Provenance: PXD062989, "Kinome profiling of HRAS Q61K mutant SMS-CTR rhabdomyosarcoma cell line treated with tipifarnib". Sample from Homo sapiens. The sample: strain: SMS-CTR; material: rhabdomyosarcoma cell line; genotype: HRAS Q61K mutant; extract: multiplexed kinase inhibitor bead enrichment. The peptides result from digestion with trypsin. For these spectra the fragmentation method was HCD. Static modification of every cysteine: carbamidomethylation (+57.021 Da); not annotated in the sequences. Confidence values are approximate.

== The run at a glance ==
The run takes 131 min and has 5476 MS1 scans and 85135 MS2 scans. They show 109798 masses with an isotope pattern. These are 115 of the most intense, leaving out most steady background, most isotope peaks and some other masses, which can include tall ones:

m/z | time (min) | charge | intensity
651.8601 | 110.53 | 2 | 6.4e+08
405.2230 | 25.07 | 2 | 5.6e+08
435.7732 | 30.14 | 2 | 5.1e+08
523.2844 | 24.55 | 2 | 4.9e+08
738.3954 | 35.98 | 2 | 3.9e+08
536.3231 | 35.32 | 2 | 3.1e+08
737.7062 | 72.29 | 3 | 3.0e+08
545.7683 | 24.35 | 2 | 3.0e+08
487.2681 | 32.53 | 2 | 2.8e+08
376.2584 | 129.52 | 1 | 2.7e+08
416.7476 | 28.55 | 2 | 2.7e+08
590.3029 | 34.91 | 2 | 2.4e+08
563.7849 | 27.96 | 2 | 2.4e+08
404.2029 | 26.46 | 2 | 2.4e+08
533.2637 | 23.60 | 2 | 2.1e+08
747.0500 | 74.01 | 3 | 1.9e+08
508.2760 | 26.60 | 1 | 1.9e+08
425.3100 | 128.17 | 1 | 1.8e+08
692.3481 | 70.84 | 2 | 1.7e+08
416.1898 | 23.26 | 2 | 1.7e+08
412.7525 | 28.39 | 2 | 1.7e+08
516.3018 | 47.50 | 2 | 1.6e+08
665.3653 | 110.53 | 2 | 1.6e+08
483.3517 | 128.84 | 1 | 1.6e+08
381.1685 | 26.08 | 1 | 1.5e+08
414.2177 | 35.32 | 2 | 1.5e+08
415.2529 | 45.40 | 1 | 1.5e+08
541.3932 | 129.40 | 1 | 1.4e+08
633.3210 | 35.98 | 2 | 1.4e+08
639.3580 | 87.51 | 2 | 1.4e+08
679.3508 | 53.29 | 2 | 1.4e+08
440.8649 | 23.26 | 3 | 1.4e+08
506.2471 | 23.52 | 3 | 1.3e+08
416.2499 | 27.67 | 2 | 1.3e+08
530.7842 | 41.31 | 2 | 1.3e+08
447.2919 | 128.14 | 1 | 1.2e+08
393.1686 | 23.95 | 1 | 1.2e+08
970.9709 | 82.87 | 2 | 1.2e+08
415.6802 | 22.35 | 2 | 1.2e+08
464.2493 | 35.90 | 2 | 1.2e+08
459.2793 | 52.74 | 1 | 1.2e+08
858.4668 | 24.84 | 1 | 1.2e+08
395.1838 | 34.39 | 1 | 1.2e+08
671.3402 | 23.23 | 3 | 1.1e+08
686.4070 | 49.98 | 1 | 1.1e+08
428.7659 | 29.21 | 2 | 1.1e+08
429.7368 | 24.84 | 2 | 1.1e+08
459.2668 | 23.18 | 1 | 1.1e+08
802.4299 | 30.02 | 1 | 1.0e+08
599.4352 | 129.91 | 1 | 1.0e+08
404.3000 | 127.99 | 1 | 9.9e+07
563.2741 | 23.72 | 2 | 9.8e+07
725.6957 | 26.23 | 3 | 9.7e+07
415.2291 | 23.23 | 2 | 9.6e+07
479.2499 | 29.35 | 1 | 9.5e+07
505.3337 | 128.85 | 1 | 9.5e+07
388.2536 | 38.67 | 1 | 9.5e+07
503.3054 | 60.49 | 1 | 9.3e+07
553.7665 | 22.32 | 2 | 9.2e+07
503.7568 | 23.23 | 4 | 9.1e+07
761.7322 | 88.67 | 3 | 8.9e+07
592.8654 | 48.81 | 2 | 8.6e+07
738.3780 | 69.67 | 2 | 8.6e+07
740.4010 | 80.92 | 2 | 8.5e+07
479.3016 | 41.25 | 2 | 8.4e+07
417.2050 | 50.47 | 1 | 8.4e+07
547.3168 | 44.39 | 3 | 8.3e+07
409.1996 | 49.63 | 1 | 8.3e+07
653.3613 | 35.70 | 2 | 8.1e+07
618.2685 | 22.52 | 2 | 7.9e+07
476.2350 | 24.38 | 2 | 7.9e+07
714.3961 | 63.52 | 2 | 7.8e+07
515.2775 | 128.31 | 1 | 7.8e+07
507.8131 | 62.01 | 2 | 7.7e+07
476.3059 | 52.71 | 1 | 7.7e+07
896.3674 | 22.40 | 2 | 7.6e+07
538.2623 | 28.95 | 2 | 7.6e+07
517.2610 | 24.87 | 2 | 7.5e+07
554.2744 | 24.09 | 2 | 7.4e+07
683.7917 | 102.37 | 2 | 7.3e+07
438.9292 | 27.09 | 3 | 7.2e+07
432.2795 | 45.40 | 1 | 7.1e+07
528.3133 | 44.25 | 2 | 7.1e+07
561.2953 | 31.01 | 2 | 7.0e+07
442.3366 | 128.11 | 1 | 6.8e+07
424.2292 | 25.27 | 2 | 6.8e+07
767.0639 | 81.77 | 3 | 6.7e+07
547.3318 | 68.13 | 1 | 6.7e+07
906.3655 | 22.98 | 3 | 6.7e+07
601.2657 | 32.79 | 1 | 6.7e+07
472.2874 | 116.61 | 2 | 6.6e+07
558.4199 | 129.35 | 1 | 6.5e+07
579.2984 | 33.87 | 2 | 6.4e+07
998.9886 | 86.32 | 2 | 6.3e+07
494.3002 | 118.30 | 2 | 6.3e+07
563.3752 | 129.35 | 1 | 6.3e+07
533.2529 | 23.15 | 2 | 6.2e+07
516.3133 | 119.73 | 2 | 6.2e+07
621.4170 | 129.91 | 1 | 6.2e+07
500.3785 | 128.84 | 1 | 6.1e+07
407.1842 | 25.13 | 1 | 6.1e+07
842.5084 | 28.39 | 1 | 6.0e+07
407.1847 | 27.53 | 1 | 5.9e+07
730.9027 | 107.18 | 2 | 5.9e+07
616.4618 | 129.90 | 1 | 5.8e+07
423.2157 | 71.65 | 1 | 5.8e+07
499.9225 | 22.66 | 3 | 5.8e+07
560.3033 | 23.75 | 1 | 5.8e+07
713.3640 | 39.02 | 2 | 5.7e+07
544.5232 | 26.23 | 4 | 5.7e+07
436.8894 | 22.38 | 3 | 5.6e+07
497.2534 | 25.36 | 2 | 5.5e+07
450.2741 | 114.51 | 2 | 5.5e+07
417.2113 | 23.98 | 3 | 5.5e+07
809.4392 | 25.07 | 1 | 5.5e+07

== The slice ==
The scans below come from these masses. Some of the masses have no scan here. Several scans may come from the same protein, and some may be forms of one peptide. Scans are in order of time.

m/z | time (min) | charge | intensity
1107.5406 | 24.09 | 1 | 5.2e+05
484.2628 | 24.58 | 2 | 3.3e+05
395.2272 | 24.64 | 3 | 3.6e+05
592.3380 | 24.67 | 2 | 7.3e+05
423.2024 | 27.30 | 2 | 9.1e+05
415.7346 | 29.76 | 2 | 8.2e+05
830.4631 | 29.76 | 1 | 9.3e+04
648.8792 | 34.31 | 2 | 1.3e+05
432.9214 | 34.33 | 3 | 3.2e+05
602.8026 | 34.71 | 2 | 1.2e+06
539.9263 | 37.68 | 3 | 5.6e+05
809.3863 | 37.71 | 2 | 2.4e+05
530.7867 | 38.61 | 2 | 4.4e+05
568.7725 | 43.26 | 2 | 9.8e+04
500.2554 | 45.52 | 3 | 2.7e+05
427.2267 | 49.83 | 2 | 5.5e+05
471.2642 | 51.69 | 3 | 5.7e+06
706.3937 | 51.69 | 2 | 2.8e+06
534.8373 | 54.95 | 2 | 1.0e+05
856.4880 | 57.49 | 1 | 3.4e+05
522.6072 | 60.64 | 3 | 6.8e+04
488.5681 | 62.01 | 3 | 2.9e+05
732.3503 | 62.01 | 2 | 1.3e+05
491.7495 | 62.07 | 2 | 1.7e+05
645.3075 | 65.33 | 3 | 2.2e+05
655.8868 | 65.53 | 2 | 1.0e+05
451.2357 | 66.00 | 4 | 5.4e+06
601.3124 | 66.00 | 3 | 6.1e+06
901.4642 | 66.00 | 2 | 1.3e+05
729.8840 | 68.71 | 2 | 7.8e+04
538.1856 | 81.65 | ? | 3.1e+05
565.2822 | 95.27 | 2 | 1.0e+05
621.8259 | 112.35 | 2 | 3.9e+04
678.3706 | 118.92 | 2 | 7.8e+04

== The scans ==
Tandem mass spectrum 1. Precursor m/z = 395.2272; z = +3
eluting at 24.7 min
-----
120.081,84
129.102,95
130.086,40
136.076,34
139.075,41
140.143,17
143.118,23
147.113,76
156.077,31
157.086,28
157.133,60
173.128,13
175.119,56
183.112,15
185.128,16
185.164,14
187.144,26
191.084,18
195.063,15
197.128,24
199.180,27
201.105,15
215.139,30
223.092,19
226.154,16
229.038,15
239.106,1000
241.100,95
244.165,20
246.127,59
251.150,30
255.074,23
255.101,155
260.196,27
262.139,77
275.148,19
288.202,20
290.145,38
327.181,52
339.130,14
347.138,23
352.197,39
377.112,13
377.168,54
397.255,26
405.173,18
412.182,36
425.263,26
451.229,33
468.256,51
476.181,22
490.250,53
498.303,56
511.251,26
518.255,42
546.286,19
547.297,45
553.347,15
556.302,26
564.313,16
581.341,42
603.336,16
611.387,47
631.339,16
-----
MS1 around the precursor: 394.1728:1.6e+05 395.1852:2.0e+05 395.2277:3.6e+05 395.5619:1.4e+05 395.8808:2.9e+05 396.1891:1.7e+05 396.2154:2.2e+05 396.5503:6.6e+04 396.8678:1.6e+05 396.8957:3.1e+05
Top hit: KPQNLLIDDK 90%
Protein: Cyclin-dependent kinase 1 (CDK1, P06493)
Matched peaks: {"y(1)-18": 129.102, "y(1)-17": 130.086, "y(1)": 147.113, "b(2)": 226.154, "y(2)": 262.139, "y(3)": 377.168, "b(4)-17": 451.229, "b(4)": 468.256, "y(4)": 490.250, "a(5)": 553.347, "b(5)-17": 564.313, "b(5)": 581.341, "y(5)": 603.336}

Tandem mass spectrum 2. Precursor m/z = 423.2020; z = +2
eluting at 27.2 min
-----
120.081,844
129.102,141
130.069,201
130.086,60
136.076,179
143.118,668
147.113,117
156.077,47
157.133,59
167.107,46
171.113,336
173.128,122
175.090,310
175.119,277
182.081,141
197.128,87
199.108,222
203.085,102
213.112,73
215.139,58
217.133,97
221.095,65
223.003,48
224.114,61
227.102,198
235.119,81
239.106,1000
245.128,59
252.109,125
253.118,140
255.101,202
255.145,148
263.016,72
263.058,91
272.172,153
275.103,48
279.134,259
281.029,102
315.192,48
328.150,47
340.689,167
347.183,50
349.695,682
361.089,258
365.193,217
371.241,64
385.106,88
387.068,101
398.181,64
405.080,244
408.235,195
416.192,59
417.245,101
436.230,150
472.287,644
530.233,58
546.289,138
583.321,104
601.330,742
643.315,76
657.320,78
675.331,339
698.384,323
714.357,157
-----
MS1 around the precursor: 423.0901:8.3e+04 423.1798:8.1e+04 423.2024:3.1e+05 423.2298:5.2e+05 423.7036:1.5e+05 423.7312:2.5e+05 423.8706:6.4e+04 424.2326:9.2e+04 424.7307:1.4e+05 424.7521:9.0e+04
Top hit: MALNHPY 90%
Protein: Cyclin-dependent kinase 1 (CDK1, P06493)
Matched peaks: {"imm Y": 136.076, "a(2)": 175.090, "y(1)": 182.081, "b(2)": 203.085, "y(2)": 279.134, "y(3)-18": 398.181, "y(3)": 416.192, "y(4)": 530.233, "y(5)": 643.315, "y(6)": 714.357}

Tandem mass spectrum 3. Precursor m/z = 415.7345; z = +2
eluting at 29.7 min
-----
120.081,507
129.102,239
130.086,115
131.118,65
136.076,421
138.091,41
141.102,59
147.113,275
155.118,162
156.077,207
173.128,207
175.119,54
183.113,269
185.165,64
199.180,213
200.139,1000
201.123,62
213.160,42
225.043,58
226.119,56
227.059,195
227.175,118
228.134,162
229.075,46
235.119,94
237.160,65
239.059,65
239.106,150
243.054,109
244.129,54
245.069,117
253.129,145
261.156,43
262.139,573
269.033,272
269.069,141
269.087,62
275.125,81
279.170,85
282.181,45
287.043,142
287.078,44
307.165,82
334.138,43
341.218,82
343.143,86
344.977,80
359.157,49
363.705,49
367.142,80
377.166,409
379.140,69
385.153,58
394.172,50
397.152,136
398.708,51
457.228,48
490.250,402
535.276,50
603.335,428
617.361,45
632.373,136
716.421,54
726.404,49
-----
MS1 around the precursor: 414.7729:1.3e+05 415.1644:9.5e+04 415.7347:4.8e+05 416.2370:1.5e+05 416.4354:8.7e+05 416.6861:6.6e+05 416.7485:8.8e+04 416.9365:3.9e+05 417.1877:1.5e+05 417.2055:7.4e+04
Relative to scan 1, the neutral mass is about 353.21 Da lighter. The peaks in common include scan 1's y(1), y(2), y(3), y(4) and y(5). Shifted by that mass: scan 1's b(5) to 228.134 (b(2) here).
Top hit: NLLIDDK 99%
Protein: Cyclin-dependent kinase 1 (CDK1, P06493)
Matched peaks: {"y(1)-18": 129.102, "y(1)-17": 130.086, "y(1)": 147.113, "a(2)": 200.139, "b(2)": 228.134, "y(2)-18": 244.129, "y(2)": 262.139, "b(3)": 341.218, "y(3)-18": 359.157, "y(3)": 377.166, "internal LIDD": 457.228, "y(4)": 490.250, "y(5)": 603.335, "y(6)": 716.421}

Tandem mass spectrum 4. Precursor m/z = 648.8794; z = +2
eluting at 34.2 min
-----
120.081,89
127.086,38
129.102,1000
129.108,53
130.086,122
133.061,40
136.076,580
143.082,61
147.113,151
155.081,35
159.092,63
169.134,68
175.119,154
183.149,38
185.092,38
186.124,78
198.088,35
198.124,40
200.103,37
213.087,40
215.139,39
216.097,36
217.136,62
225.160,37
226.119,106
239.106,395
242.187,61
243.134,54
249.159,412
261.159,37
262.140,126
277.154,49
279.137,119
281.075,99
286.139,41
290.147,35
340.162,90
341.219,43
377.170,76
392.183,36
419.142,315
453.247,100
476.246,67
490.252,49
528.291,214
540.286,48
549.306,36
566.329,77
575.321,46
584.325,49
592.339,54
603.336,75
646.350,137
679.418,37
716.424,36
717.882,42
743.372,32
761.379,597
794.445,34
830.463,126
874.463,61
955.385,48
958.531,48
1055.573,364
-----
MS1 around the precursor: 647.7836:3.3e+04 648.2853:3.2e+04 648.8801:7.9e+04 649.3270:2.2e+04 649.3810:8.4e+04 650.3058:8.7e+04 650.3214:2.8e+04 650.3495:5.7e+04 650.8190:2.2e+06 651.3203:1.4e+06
Relative to scan 1, the neutral mass is about 113.08 Da heavier. The peaks in common include that scan's y(1), y(2), y(3), y(4) and y(5).
Top hit: LKPQNLLIDDK 99%
Protein: Cyclin-dependent kinase 1 (CDK1, P06493)
Matched peaks: {"y(1)-18": 129.102, "y(1)-17": 130.086, "y(1)": 147.113, "b(2)-17": 225.160, "b(2)": 242.187, "y(2)": 262.140, "internal PQN": 340.162, "internal NLL": 341.219, "y(3)": 377.170, "internal PQNL": 453.247, "y(4)": 490.252, "y(9)^2": 528.291, "internal PQNLL": 566.329, "y(10)^2": 592.339, "y(5)": 603.336, "internal PQNLLI": 679.418, "y(6)": 716.424, "y(7)": 830.463, "y(8)": 958.531, "y(9)": 1055.573}

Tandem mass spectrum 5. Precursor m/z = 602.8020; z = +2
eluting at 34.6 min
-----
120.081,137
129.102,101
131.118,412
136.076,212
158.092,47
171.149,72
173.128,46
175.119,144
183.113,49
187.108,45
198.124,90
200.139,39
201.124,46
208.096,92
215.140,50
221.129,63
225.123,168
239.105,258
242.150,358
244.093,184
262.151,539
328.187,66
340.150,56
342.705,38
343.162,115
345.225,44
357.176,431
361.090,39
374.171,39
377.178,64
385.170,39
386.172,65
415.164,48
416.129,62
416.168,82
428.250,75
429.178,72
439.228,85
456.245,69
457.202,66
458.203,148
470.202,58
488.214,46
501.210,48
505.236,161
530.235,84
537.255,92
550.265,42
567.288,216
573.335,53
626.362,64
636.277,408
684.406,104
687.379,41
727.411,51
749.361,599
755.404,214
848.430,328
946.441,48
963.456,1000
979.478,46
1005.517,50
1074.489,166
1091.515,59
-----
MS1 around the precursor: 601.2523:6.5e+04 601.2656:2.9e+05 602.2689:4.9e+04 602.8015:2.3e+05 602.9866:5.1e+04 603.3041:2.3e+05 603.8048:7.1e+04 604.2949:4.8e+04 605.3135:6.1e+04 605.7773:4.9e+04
Top hit: LQDVLMQDSR 99%
Protein: Cyclin-dependent kinase 1 (CDK1, P06493)
Matched peaks: {"y(1)-17": 158.092, "y(1)": 175.119, "b(2)-17": 225.123, "b(2)": 242.150, "internal QD": 244.093, "y(2)": 262.151, "internal DVL": 328.187, "b(3)-17": 340.150, "internal QDV": 343.162, "b(3)": 357.176, "y(3)": 377.178, "a(4)": 428.250, "b(4)": 456.245, "y(4)-17": 488.214, "y(4)": 505.236, "y(9)-18^2": 537.255, "y(5)": 636.277, "y(6)": 749.361, "y(7)": 848.430, "y(8)": 963.456, "y(9)-17": 1074.489, "y(9)": 1091.515}

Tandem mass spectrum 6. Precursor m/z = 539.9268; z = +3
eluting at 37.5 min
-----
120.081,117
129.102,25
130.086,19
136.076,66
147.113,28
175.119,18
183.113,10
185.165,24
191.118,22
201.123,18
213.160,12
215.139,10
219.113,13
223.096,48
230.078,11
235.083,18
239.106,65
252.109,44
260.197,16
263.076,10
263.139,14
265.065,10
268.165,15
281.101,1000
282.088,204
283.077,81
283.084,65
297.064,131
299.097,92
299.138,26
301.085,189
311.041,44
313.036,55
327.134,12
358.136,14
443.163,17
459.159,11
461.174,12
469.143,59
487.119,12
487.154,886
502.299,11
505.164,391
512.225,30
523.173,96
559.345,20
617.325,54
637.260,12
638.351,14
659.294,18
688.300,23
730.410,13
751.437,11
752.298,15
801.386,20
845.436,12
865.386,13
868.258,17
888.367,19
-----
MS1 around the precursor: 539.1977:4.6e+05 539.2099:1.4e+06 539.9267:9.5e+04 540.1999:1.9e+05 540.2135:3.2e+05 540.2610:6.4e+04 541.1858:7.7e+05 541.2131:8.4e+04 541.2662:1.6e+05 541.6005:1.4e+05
Top hit: NHPYFNDLDNQIK 90%
Protein: Cyclin-dependent kinase 1 (CDK1, P06493)
Matched peaks: {"imm F": 120.081, "y(1)-18": 129.102, "y(1)-17": 130.086, "imm Y": 136.076, "y(1)": 147.113, "b(2)-17": 235.083, "b(2)": 252.109, "y(2)": 260.197, "y(4)": 502.299, "b(4)": 512.225, "y(5)": 617.325, "b(5)": 659.294, "y(6)": 730.410, "y(7)": 845.436, "b(7)": 888.367}

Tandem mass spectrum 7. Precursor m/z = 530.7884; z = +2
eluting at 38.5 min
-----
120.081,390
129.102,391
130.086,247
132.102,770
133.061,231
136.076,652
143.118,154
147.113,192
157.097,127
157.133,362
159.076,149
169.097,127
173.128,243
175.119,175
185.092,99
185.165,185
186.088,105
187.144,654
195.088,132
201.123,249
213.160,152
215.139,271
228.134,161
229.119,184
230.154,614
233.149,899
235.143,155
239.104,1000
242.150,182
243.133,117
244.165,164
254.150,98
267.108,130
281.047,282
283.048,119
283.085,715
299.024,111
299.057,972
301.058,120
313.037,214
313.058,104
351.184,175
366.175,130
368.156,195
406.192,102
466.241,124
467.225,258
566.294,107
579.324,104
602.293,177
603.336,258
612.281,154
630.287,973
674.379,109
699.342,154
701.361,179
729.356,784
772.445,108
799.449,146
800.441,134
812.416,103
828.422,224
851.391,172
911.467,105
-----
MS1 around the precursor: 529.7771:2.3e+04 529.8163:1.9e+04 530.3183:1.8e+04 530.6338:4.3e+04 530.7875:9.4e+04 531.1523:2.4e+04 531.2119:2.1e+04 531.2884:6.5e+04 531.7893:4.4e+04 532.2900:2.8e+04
Top hit: VYTHEVVTL 98%
Protein: Cyclin-dependent kinase 1 (CDK1, P06493)
Matched peaks: {"y(1)": 132.102, "imm Y": 136.076, "y(2)-18": 215.139, "y(2)": 233.149, "a(2)": 235.143, "internal HEV": 366.175, "internal THE": 368.156, "internal THEV": 467.225, "a(5)": 602.293, "b(5)-18": 612.281, "b(5)": 630.287, "a(6)": 701.361, "b(6)": 729.356, "b(7)": 828.422, "b(8)-18": 911.467}

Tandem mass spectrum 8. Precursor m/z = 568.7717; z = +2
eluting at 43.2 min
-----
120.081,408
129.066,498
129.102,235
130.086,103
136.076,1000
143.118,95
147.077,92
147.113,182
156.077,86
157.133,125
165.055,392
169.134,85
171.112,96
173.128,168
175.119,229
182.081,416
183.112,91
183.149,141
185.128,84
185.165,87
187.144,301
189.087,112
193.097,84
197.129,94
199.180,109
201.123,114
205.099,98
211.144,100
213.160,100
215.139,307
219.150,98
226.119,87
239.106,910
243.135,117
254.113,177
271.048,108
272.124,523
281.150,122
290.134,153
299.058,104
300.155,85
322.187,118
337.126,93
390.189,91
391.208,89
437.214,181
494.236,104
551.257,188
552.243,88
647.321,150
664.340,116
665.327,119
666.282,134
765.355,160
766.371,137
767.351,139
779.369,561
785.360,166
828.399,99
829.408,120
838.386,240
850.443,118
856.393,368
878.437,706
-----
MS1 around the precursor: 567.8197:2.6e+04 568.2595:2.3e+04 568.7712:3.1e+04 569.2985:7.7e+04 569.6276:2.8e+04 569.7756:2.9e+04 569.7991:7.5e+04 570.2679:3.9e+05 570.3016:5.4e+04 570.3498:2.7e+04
Top hit: EIGHGSFGAVY 99%
Protein: Serine/threonine-protein kinase TAO2 (TAOK2, Q9UL54) (or a close relative)
Matched peaks: {"imm F": 120.081, "imm Y": 136.076, "y(1)": 182.081, "a(2)": 215.139, "b(2)": 243.135, "y(2)": 281.150, "b(3)": 300.155, "b(4)": 437.214, "b(5)": 494.236, "b(8)-18": 767.351, "b(8)": 785.360, "a(9)": 828.399, "b(9)-18": 838.386, "b(9)": 856.393}

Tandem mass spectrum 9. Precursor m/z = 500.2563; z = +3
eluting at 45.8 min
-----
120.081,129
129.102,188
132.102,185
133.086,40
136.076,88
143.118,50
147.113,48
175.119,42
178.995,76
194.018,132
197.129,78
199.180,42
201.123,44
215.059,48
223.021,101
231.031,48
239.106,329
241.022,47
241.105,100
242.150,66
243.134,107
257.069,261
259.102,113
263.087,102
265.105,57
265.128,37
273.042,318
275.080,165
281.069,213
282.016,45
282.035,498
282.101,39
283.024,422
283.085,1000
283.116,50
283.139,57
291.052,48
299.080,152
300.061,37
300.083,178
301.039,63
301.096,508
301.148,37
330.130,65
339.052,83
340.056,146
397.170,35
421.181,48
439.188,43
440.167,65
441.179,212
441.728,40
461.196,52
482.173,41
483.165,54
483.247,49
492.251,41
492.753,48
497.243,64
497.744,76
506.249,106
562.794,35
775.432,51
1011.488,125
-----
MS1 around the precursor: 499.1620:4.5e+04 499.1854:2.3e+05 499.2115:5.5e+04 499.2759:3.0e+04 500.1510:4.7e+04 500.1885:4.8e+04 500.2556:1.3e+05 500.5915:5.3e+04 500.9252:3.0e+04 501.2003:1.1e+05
Top hit: KPLFHGDSEIDQL 80%; else anything else 20%
Protein: Cyclin-dependent kinase 1 (CDK1, P06493), if the peptide is right
Matched peaks: {"imm F": 120.081, "y(1)": 132.102, "y(2)-18": 242.150, "y(2)-17": 243.134, "b(8)^2": 441.728, "b(9)-18^2": 497.243, "b(9)-18^2+i": 497.744, "b(9)^2": 506.249, "b(10)^2": 562.794, "b(9)": 1011.488}

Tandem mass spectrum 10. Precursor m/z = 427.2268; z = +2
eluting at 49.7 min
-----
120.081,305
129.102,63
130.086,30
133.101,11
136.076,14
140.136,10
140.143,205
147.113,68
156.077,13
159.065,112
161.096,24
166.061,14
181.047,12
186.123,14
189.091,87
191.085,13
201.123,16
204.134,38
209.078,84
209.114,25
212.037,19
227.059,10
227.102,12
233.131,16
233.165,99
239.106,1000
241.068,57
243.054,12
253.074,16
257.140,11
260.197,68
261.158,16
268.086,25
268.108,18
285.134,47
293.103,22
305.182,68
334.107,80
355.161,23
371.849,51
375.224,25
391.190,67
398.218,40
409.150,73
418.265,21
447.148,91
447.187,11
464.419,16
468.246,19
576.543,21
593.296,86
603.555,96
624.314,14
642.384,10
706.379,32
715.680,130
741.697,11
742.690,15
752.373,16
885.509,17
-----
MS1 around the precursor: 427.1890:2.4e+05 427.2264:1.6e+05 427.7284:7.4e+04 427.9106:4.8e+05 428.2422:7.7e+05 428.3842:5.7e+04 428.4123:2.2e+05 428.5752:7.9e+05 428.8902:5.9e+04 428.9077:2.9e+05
Top hit: FLSMDLK 80%; else anything else 20%
Protein: Cyclin-dependent kinase 1 (CDK1, P06493), if the peptide is right
Matched peaks: {"imm F": 120.081, "y(1)-18": 129.102, "y(1)-17": 130.086, "y(1)": 147.113, "a(2)": 233.165, "y(2)": 260.197, "b(2)": 261.158, "internal SMD": 334.107, "y(3)": 375.224, "internal LSMD": 447.187, "y(5)": 593.296, "y(6)": 706.379}

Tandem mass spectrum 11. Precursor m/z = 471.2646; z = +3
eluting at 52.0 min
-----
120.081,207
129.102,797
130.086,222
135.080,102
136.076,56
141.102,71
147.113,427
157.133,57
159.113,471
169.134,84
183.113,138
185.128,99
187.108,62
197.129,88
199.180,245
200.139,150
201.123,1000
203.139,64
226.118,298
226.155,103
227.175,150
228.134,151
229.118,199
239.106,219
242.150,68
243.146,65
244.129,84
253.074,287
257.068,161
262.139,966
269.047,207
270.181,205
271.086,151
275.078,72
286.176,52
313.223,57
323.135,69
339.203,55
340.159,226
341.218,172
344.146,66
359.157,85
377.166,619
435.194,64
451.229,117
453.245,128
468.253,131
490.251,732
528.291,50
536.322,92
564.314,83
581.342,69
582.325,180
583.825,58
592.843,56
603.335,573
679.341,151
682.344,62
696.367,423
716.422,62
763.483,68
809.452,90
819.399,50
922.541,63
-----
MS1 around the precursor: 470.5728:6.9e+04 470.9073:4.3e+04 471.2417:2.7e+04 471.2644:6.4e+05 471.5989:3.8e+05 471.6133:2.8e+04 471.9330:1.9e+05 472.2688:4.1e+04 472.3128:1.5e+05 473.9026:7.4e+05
Against scan 4, the neutral mass is about 115.03 Da heavier. Shared peaks include scan 4's y(1), y(2), y(3), y(4), y(5), y(6) and y(9)^2.
Top hit: DLKPQNLLIDDK 99%
Protein: Cyclin-dependent kinase 1 (CDK1, P06493)
Matched peaks: {"y(1)-18": 129.102, "y(1)-17": 130.086, "y(1)": 147.113, "internal LL-28": 199.180, "internal NL-28": 200.139, "a(2)": 201.123, "internal PQ": 226.118, "internal KP": 226.155, "internal LL": 227.175, "internal NL": 228.134, "b(2)": 229.118, "y(2)-18": 244.129, "y(2)": 262.139, "b(3)-18": 339.203, "internal PQN": 340.159, "internal NLL": 341.218, "internal IDD": 344.146, "y(3)-18": 359.157, "y(3)": 377.166, "internal PQNL": 453.245, "internal KPQN": 468.253, "y(4)": 490.251, "y(9)^2": 528.291, "b(5)-18": 564.314, "b(5)": 582.325, "y(10)-17^2": 583.825, "y(5)": 603.335, "b(6)-17": 679.341, "b(6)": 696.367, "y(6)": 716.422, "b(7)": 809.452, "b(8)": 922.541}

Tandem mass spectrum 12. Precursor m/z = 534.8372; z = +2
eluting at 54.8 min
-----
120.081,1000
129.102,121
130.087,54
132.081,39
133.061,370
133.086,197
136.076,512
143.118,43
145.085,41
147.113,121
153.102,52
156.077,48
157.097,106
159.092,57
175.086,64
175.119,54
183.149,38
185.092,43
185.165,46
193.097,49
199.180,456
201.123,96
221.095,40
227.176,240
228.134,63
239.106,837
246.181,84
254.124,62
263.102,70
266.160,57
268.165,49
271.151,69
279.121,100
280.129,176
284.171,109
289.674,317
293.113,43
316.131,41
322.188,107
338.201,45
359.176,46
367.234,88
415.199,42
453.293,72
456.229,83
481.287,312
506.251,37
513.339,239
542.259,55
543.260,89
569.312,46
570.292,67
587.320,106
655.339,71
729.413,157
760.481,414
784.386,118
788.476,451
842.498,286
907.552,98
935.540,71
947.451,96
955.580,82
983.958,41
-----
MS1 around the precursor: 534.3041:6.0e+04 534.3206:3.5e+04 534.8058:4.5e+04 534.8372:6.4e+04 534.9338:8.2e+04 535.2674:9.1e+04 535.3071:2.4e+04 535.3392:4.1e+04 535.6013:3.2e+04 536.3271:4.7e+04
Top hit: ILLSEPGLVK 99%
Protein: Serine/threonine-protein kinase TAO2 (TAOK2, Q9UL54)
Matched peaks: {"y(1)-18": 129.102, "y(1)-17": 130.087, "y(1)": 147.113, "a(2)": 199.180, "b(2)": 227.176, "y(2)": 246.181, "y(5)": 513.339, "y(7)": 729.413, "y(8)": 842.498, "y(9)": 955.580}

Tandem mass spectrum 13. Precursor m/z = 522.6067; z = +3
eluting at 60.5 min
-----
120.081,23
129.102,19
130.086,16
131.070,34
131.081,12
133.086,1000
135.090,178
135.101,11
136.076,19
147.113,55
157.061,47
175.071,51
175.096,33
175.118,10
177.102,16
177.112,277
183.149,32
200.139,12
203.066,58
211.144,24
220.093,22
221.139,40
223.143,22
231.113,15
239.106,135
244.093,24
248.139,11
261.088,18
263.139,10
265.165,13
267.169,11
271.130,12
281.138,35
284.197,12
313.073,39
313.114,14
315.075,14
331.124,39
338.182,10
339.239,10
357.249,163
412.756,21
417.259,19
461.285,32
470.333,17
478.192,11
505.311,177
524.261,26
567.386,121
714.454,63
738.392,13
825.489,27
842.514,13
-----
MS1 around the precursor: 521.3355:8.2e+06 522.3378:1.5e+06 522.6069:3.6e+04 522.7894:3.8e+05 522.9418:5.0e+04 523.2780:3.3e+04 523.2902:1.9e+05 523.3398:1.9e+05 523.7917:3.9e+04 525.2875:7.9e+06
Top hit: VYTHEVVTLWYR 90%
Protein: Cyclin-dependent kinase 1 (CDK1, P06493)
Matched peaks: {"imm Y": 136.076, "y(1)": 175.118, "b(2)": 263.139, "y(2)": 338.182, "y(3)": 524.261, "y(5)": 738.392}

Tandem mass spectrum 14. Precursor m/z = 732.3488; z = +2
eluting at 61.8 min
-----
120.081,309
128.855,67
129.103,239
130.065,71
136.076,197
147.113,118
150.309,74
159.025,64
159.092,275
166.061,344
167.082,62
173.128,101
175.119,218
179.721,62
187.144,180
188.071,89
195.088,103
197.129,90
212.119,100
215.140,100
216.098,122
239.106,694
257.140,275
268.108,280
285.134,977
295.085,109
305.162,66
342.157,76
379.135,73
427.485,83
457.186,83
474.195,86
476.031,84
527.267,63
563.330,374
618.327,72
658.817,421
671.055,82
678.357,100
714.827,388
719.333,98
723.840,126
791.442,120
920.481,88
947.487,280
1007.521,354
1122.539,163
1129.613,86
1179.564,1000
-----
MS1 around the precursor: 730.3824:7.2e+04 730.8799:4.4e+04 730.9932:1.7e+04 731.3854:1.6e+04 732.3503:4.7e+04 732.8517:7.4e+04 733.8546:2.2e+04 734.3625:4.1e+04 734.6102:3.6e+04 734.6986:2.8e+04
Top hit: FHGDSEIDQLFR 99%
Protein: Cyclin-dependent kinase 1 (CDK1, P06493)
Matched peaks: {"imm F": 120.081, "y(1)": 175.119, "internal HG": 195.088, "a(2)": 257.140, "b(2)": 285.134, "y(2)-17": 305.162, "b(3)": 342.157, "b(4)": 457.186, "y(4)": 563.330, "y(11)^2": 658.817, "y(5)": 678.357, "precursor-17^2": 723.840, "y(6)": 791.442, "y(7)": 920.481, "y(8)": 1007.521, "y(9)": 1122.539, "y(10)": 1179.564}

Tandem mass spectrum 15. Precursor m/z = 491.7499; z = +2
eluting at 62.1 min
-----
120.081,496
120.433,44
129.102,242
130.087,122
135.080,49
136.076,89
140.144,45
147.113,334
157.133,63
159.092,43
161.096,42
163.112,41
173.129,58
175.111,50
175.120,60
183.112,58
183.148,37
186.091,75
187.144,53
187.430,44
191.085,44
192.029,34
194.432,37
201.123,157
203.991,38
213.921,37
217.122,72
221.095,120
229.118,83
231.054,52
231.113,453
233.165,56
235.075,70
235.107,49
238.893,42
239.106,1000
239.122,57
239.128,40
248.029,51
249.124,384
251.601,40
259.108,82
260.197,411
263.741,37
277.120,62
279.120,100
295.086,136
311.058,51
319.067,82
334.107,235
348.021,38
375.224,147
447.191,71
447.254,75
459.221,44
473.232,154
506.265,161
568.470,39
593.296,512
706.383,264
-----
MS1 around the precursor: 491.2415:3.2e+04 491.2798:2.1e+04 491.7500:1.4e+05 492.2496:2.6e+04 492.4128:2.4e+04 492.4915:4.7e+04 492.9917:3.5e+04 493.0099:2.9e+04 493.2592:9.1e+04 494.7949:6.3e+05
Top hit: EFLSMDLK 99%
Protein: Cyclin-dependent kinase 1 (CDK1, P06493)
Matched peaks: {"imm F": 120.081, "y(1)-18": 129.102, "y(1)-17": 130.087, "y(1)": 147.113, "a(2)": 249.124, "b(2)-18": 259.108, "y(2)": 260.197, "b(2)": 277.120, "internal SMD": 334.107, "y(3)": 375.224, "internal LSMD": 447.191, "b(4)-18": 459.221, "y(4)": 506.265, "y(5)": 593.296, "y(6)": 706.383}

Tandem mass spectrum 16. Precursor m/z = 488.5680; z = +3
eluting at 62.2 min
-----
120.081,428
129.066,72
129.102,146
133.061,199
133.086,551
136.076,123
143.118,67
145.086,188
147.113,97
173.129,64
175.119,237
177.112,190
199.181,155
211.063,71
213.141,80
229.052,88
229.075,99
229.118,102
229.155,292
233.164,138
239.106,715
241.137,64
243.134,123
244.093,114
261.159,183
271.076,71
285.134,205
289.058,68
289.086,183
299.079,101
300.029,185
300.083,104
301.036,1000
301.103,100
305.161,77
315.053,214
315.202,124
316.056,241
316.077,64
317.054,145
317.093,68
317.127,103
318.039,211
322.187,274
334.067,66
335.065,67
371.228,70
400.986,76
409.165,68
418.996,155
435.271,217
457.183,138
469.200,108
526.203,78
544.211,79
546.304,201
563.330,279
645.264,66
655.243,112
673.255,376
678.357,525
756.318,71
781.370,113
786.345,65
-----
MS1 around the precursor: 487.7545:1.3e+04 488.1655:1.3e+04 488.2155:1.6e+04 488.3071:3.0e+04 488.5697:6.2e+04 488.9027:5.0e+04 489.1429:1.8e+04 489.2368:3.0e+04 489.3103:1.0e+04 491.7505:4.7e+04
The same neutral mass as scan 14, in a different charge state and at about the same time. Shared peaks include that scan's b(2), b(4), y(1), y(4) and y(5).
Top hit: FHGDSEIDQLFR 99%
Protein: Cyclin-dependent kinase 1 (CDK1, P06493)
Matched peaks: {"imm F": 120.081, "y(1)": 175.119, "b(2)": 285.134, "y(2)-17": 305.161, "y(2)": 322.187, "y(3)": 435.271, "b(4)": 457.183, "b(5)-18": 526.203, "b(5)": 544.211, "y(4)-17": 546.304, "y(4)": 563.330, "a(6)": 645.264, "b(6)-18": 655.243, "b(6)": 673.255, "y(5)": 678.357, "b(7)": 786.345}

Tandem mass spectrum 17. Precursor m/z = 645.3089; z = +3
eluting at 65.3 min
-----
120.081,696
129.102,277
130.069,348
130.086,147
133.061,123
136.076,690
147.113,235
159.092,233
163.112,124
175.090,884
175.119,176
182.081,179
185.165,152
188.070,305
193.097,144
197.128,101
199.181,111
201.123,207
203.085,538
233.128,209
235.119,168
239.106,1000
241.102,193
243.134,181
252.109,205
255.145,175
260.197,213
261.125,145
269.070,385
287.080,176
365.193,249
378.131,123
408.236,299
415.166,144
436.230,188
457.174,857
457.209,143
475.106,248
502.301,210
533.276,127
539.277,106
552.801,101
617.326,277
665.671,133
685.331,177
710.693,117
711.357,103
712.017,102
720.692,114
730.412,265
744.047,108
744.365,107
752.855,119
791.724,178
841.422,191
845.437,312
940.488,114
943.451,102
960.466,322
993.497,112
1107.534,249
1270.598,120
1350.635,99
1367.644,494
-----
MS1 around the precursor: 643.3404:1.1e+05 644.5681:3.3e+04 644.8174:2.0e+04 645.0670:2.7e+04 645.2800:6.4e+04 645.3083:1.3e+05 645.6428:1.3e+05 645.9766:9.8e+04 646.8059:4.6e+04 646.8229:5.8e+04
Relative to scan 6, the neutral mass is about 316.15 Da heavier. Shared peaks include that scan's y(1), y(2), y(4), y(5), y(6) and y(7).
Top hit: MALNHPYFN[+0.9840]DLDNQIK 99%
Protein: Cyclin-dependent kinase 1 (CDK1, P06493)
Matched peaks: {"imm F": 120.081, "y(1)-18": 129.102, "y(1)-17": 130.086, "imm Y": 136.076, "y(1)": 147.113, "a(2)": 175.090, "b(2)": 203.085, "y(2)": 260.197, "internal LNH": 365.193, "internal FN[+0.9840]D": 378.131, "internal ALNH": 436.230, "y(4)": 502.301, "y(5)": 617.326, "y(6)": 730.412, "y(12)^2": 752.855, "y(7)": 845.437, "y(8)": 960.466, "y(9)": 1107.534, "y(10)": 1270.598, "y(11)-17": 1350.635, "y(11)": 1367.644}

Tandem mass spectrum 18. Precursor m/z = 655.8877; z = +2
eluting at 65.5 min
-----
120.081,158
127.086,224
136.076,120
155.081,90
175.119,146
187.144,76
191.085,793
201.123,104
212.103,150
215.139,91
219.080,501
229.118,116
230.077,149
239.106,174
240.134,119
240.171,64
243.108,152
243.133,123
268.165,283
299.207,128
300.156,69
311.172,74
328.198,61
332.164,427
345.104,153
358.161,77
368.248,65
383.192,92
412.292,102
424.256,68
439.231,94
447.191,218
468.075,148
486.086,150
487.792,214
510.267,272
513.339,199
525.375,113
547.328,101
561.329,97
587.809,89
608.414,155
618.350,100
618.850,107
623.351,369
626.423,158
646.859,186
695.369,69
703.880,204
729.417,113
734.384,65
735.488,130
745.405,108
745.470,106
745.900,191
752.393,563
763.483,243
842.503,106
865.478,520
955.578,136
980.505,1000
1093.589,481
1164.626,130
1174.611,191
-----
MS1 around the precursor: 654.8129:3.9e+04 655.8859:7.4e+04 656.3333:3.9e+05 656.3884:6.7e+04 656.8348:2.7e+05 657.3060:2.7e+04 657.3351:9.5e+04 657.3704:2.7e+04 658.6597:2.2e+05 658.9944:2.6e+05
Against scan 12, this peptide measures about 242.10 Da heavier. Recurring here: that scan's y(5), y(7), y(8) and y(9).
Top hit: AGNILLSEPGLVK 90%
Protein: Serine/threonine-protein kinase TAO2 (TAOK2, Q9UL54)
Matched peaks: {"b(3)": 243.108, "y(5)": 513.339, "y(7)": 729.417, "y(8)": 842.503, "y(9)": 955.578}
Likely also present: M[+15.9949]ALDIEIATYR, 2+, precursor 656.33. Ions: y(1) 175.119, b(2) 219.080, b(3) 332.164, y(3) 439.231, b(4) 447.191, y(4) 510.267, y(5) 623.351, y(6) 752.393, y(7) 865.478, y(8) 980.505, y(9) 1093.589, y(10) 1164.626

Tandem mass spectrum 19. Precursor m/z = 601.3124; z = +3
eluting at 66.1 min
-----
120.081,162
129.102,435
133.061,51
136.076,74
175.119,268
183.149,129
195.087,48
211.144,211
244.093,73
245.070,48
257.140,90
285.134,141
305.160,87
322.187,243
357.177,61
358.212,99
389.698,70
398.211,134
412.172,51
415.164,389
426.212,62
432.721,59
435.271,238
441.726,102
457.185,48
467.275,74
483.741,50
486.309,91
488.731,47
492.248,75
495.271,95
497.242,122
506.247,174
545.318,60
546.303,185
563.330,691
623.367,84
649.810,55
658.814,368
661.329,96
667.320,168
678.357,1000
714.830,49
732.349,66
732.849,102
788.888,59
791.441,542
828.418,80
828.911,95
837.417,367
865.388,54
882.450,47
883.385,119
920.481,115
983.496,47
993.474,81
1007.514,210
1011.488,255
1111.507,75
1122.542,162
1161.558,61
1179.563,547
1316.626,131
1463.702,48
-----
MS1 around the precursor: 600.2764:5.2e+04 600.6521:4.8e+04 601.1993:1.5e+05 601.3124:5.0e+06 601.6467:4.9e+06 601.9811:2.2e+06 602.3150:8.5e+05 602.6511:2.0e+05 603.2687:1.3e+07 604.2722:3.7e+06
Compared with scan 14, this peptide measures about 338.23 Da heavier. The peaks in common include scan 14's y(4), y(5), y(6), y(7), y(8), y(9), y(10) and y(11)^2. Moved by the same mass: scan 14's b(2) to 623.367 (b(5) here).
Top hit: KPLFHGDSEIDQLFR 99%
Protein: Cyclin-dependent kinase 1 (CDK1, P06493)
Matched peaks: {"imm F": 120.081, "y(1)": 175.119, "internal PL-28": 183.149, "internal HG": 195.087, "internal PL": 211.144, "internal DQ": 244.093, "internal FH-28": 257.140, "internal FH": 285.134, "y(2)-17": 305.160, "y(2)": 322.187, "internal IDQ": 357.177, "internal PLF": 358.212, "b(7)-17^2": 389.698, "b(7)^2": 398.211, "b(8)-18^2": 432.721, "y(3)": 435.271, "b(8)^2": 441.726, "internal FHGD": 457.185, "b(4)": 486.309, "internal PLFH": 495.271, "b(9)-18^2": 497.242, "b(9)^2": 506.247, "y(4)-18": 545.318, "y(4)-17": 546.303, "y(4)": 563.330, "b(5)": 623.367, "y(11)-18^2": 649.810, "y(11)^2": 658.814, "y(5)-17": 661.329, "internal PLFHGD": 667.320, "y(5)": 678.357, "y(12)^2": 732.349, "y(12)^2+i": 732.849, "y(13)^2": 788.888, "y(6)": 791.441, "y(14)-18^2": 828.418, "y(14)-17^2": 828.911, "y(14)^2": 837.417, "b(8)": 882.450, "y(7)": 920.481, "a(9)": 983.496, "b(9)-18": 993.474, "y(8)": 1007.514, "b(9)": 1011.488, "y(9)": 1122.542, "y(10)-18": 1161.558, "y(10)": 1179.563, "y(11)": 1316.626, "y(12)": 1463.702}

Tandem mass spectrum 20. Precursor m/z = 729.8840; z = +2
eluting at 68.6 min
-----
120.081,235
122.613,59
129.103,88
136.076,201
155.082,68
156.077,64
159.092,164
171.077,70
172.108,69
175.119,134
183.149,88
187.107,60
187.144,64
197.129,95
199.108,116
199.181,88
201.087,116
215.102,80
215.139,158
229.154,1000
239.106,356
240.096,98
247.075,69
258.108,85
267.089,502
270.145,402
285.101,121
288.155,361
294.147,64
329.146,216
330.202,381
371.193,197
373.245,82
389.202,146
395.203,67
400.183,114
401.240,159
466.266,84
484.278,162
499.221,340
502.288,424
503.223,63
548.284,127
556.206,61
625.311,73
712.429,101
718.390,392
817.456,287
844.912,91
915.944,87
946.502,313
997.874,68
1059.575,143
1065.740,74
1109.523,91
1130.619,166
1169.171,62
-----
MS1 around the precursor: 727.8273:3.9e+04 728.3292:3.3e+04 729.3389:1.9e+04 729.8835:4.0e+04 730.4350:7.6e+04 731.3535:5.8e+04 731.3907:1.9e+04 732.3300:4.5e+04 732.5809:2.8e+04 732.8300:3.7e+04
Top hit: AEQAIEVGIFPER 99%
Protein: Phosphatidylinositol 4-kinase type 2-beta (PI4K2B, Q8TCG2)
Matched peaks: {"imm F": 120.081, "y(1)": 175.119, "b(2)": 201.087, "b(3)": 329.146, "b(4)": 400.183, "y(4)": 548.284, "y(6)": 718.390, "y(7)": 817.456, "y(8)": 946.502, "y(9)": 1059.575, "y(10)": 1130.619}

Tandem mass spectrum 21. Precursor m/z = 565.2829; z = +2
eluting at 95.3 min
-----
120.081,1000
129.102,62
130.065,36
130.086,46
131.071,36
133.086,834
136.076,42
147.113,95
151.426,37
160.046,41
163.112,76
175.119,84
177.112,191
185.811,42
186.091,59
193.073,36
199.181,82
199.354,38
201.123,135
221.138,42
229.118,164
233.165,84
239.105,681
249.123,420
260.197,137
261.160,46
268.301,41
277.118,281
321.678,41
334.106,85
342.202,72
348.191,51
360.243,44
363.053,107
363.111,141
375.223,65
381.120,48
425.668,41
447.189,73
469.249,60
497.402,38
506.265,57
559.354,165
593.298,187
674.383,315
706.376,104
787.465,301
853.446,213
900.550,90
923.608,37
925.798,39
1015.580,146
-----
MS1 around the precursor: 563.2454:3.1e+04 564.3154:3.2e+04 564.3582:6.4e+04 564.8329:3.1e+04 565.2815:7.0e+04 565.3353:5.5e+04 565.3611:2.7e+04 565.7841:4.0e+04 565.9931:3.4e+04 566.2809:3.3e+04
Compared with scan 15, this peptide measures about 147.07 Da heavier. Recurring here: scan 15's y(1), y(2), y(3), y(4), y(5) and y(6).
Top hit: FEFLSMDLK 99%
Protein: Cyclin-dependent kinase 1 (CDK1, P06493)
Matched peaks: {"imm F": 120.081, "y(1)-18": 129.102, "y(1)-17": 130.086, "y(1)": 147.113, "a(2)": 249.123, "y(2)": 260.197, "b(2)": 277.118, "internal SMD": 334.106, "internal FLS": 348.191, "y(3)": 375.223, "internal LSMD": 447.189, "y(4)": 506.265, "y(5)": 593.298, "y(6)": 706.376, "y(7)": 853.446}

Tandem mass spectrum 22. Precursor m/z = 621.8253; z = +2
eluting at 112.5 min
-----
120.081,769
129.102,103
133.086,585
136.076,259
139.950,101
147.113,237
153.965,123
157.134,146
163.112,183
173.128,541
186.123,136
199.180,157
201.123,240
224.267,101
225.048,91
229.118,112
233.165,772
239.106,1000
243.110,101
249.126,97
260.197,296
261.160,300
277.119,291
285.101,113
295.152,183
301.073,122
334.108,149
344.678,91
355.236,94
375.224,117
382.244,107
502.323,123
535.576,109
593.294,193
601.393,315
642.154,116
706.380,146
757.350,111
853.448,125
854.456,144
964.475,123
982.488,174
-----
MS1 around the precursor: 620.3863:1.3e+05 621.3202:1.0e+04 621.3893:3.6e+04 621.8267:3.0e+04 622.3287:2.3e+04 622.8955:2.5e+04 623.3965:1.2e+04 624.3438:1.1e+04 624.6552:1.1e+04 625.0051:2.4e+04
Relative to scan 21, the neutral mass is about 113.08 Da heavier. Recurring here: scan 21's y(1), y(2), y(3), y(5), y(6) and y(7).
Top hit: IFEFLSMDLK 99%
Protein: Cyclin-dependent kinase 1 (CDK1, P06493)
Matched peaks: {"imm F": 120.081, "y(1)-18": 129.102, "y(1)": 147.113, "a(2)": 233.165, "y(2)": 260.197, "b(2)": 261.160, "internal SMD": 334.108, "y(3)": 375.224, "y(5)": 593.294, "y(6)": 706.380, "y(7)": 853.448, "y(8)-18": 964.475, "y(8)": 982.488}

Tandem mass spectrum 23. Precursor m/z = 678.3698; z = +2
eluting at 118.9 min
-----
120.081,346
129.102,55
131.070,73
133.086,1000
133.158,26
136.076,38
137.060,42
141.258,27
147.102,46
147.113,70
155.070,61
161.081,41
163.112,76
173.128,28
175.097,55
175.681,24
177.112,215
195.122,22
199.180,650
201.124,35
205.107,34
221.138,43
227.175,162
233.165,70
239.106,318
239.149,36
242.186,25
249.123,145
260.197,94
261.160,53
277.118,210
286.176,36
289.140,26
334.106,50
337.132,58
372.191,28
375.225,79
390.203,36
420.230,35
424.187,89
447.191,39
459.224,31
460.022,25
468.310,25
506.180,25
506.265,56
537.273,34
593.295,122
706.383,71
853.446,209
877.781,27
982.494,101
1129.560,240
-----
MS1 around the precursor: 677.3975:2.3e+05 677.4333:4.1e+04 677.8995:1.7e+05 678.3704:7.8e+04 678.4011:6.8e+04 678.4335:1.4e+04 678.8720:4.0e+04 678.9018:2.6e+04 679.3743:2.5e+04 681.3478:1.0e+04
Compared with scan 22, the neutral mass is about 113.09 Da heavier. Shared peaks include scan 22's y(1), y(2), y(3), y(5), y(6), y(7) and y(8).
Top hit: LIFEFLSMDLK 99%
Protein: Cyclin-dependent kinase 1 (CDK1, P06493)
Matched peaks: {"imm F": 120.081, "y(1)-18": 129.102, "y(1)": 147.113, "a(2)": 199.180, "b(2)": 227.175, "y(2)-18": 242.186, "y(2)": 260.197, "internal SMD": 334.106, "internal IFE-18": 372.191, "y(3)": 375.225, "internal IFE": 390.203, "internal FEF": 424.187, "internal LSMD": 447.191, "y(4)": 506.265, "internal IFEF": 537.273, "y(5)": 593.295, "y(6)": 706.383, "y(7)": 853.446, "y(8)": 982.494, "y(9)": 1129.560}

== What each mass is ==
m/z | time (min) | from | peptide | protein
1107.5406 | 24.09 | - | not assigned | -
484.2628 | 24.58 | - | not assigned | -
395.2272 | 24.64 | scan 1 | KPQNLLIDDK | CDK1
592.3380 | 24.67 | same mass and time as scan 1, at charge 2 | KPQNLLIDDK | CDK1
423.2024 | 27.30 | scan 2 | MALNHPY | CDK1
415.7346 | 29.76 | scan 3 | NLLIDDK | CDK1
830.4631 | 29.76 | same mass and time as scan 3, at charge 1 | NLLIDDK | CDK1
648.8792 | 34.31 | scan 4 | LKPQNLLIDDK | CDK1
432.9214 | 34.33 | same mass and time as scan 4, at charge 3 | LKPQNLLIDDK | CDK1
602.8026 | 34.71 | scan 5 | LQDVLMQDSR | CDK1
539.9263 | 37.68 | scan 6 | NHPYFNDLDNQIK | CDK1
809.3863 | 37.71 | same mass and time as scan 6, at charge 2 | NHPYFNDLDNQIK | CDK1
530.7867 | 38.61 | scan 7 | VYTHEVVTL | CDK1
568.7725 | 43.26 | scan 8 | EIGHGSFGAVY | TAOK2 (or a close relative)
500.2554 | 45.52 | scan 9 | KPLFHGDSEIDQL (uncertain) | CDK1, if the peptide is right
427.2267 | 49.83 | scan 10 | FLSMDLK (uncertain) | CDK1, if the peptide is right
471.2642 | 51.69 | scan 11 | DLKPQNLLIDDK | CDK1
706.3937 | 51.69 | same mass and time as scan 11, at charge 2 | DLKPQNLLIDDK | CDK1
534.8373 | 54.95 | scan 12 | ILLSEPGLVK | TAOK2
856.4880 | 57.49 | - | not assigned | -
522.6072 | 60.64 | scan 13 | VYTHEVVTLWYR | CDK1
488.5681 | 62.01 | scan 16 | FHGDSEIDQLFR | CDK1
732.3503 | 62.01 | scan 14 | FHGDSEIDQLFR | CDK1
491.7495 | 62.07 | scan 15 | EFLSMDLK | CDK1
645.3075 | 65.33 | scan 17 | MALNHPYFN[+0.9840]DLDNQIK | CDK1
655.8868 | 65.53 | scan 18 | AGNILLSEPGLVK | TAOK2
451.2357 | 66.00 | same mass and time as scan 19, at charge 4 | KPLFHGDSEIDQLFR | CDK1
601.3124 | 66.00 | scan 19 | KPLFHGDSEIDQLFR | CDK1
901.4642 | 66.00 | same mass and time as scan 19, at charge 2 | KPLFHGDSEIDQLFR | CDK1
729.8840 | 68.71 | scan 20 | AEQAIEVGIFPER | PI4K2B
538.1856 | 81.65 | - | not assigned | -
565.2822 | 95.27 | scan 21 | FEFLSMDLK | CDK1
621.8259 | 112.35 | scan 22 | IFEFLSMDLK | CDK1
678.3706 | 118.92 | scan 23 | LIFEFLSMDLK | CDK1

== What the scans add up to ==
- Scans 1, 2, 3, 4, 5, 6, 7, 11, 13, 14, 15, 16, 17, 19, 21, 22 and 23: 16 peptides of Cyclin-dependent kinase 1 (CDK1, P06493). These scans cover residues 66-75, 78-88, 128-139, 159-170, 201-215 and 280-295 of its 297 residues. Scans 9 and 10 may belong here too.
- Scans 8, 12 and 18: 3 peptides of Serine/threonine-protein kinase TAO2 (TAOK2, Q9UL54). These scans cover residues 33-43 and 154-166 of its 1235 residues. 1 of the peptides could also come from a close relative.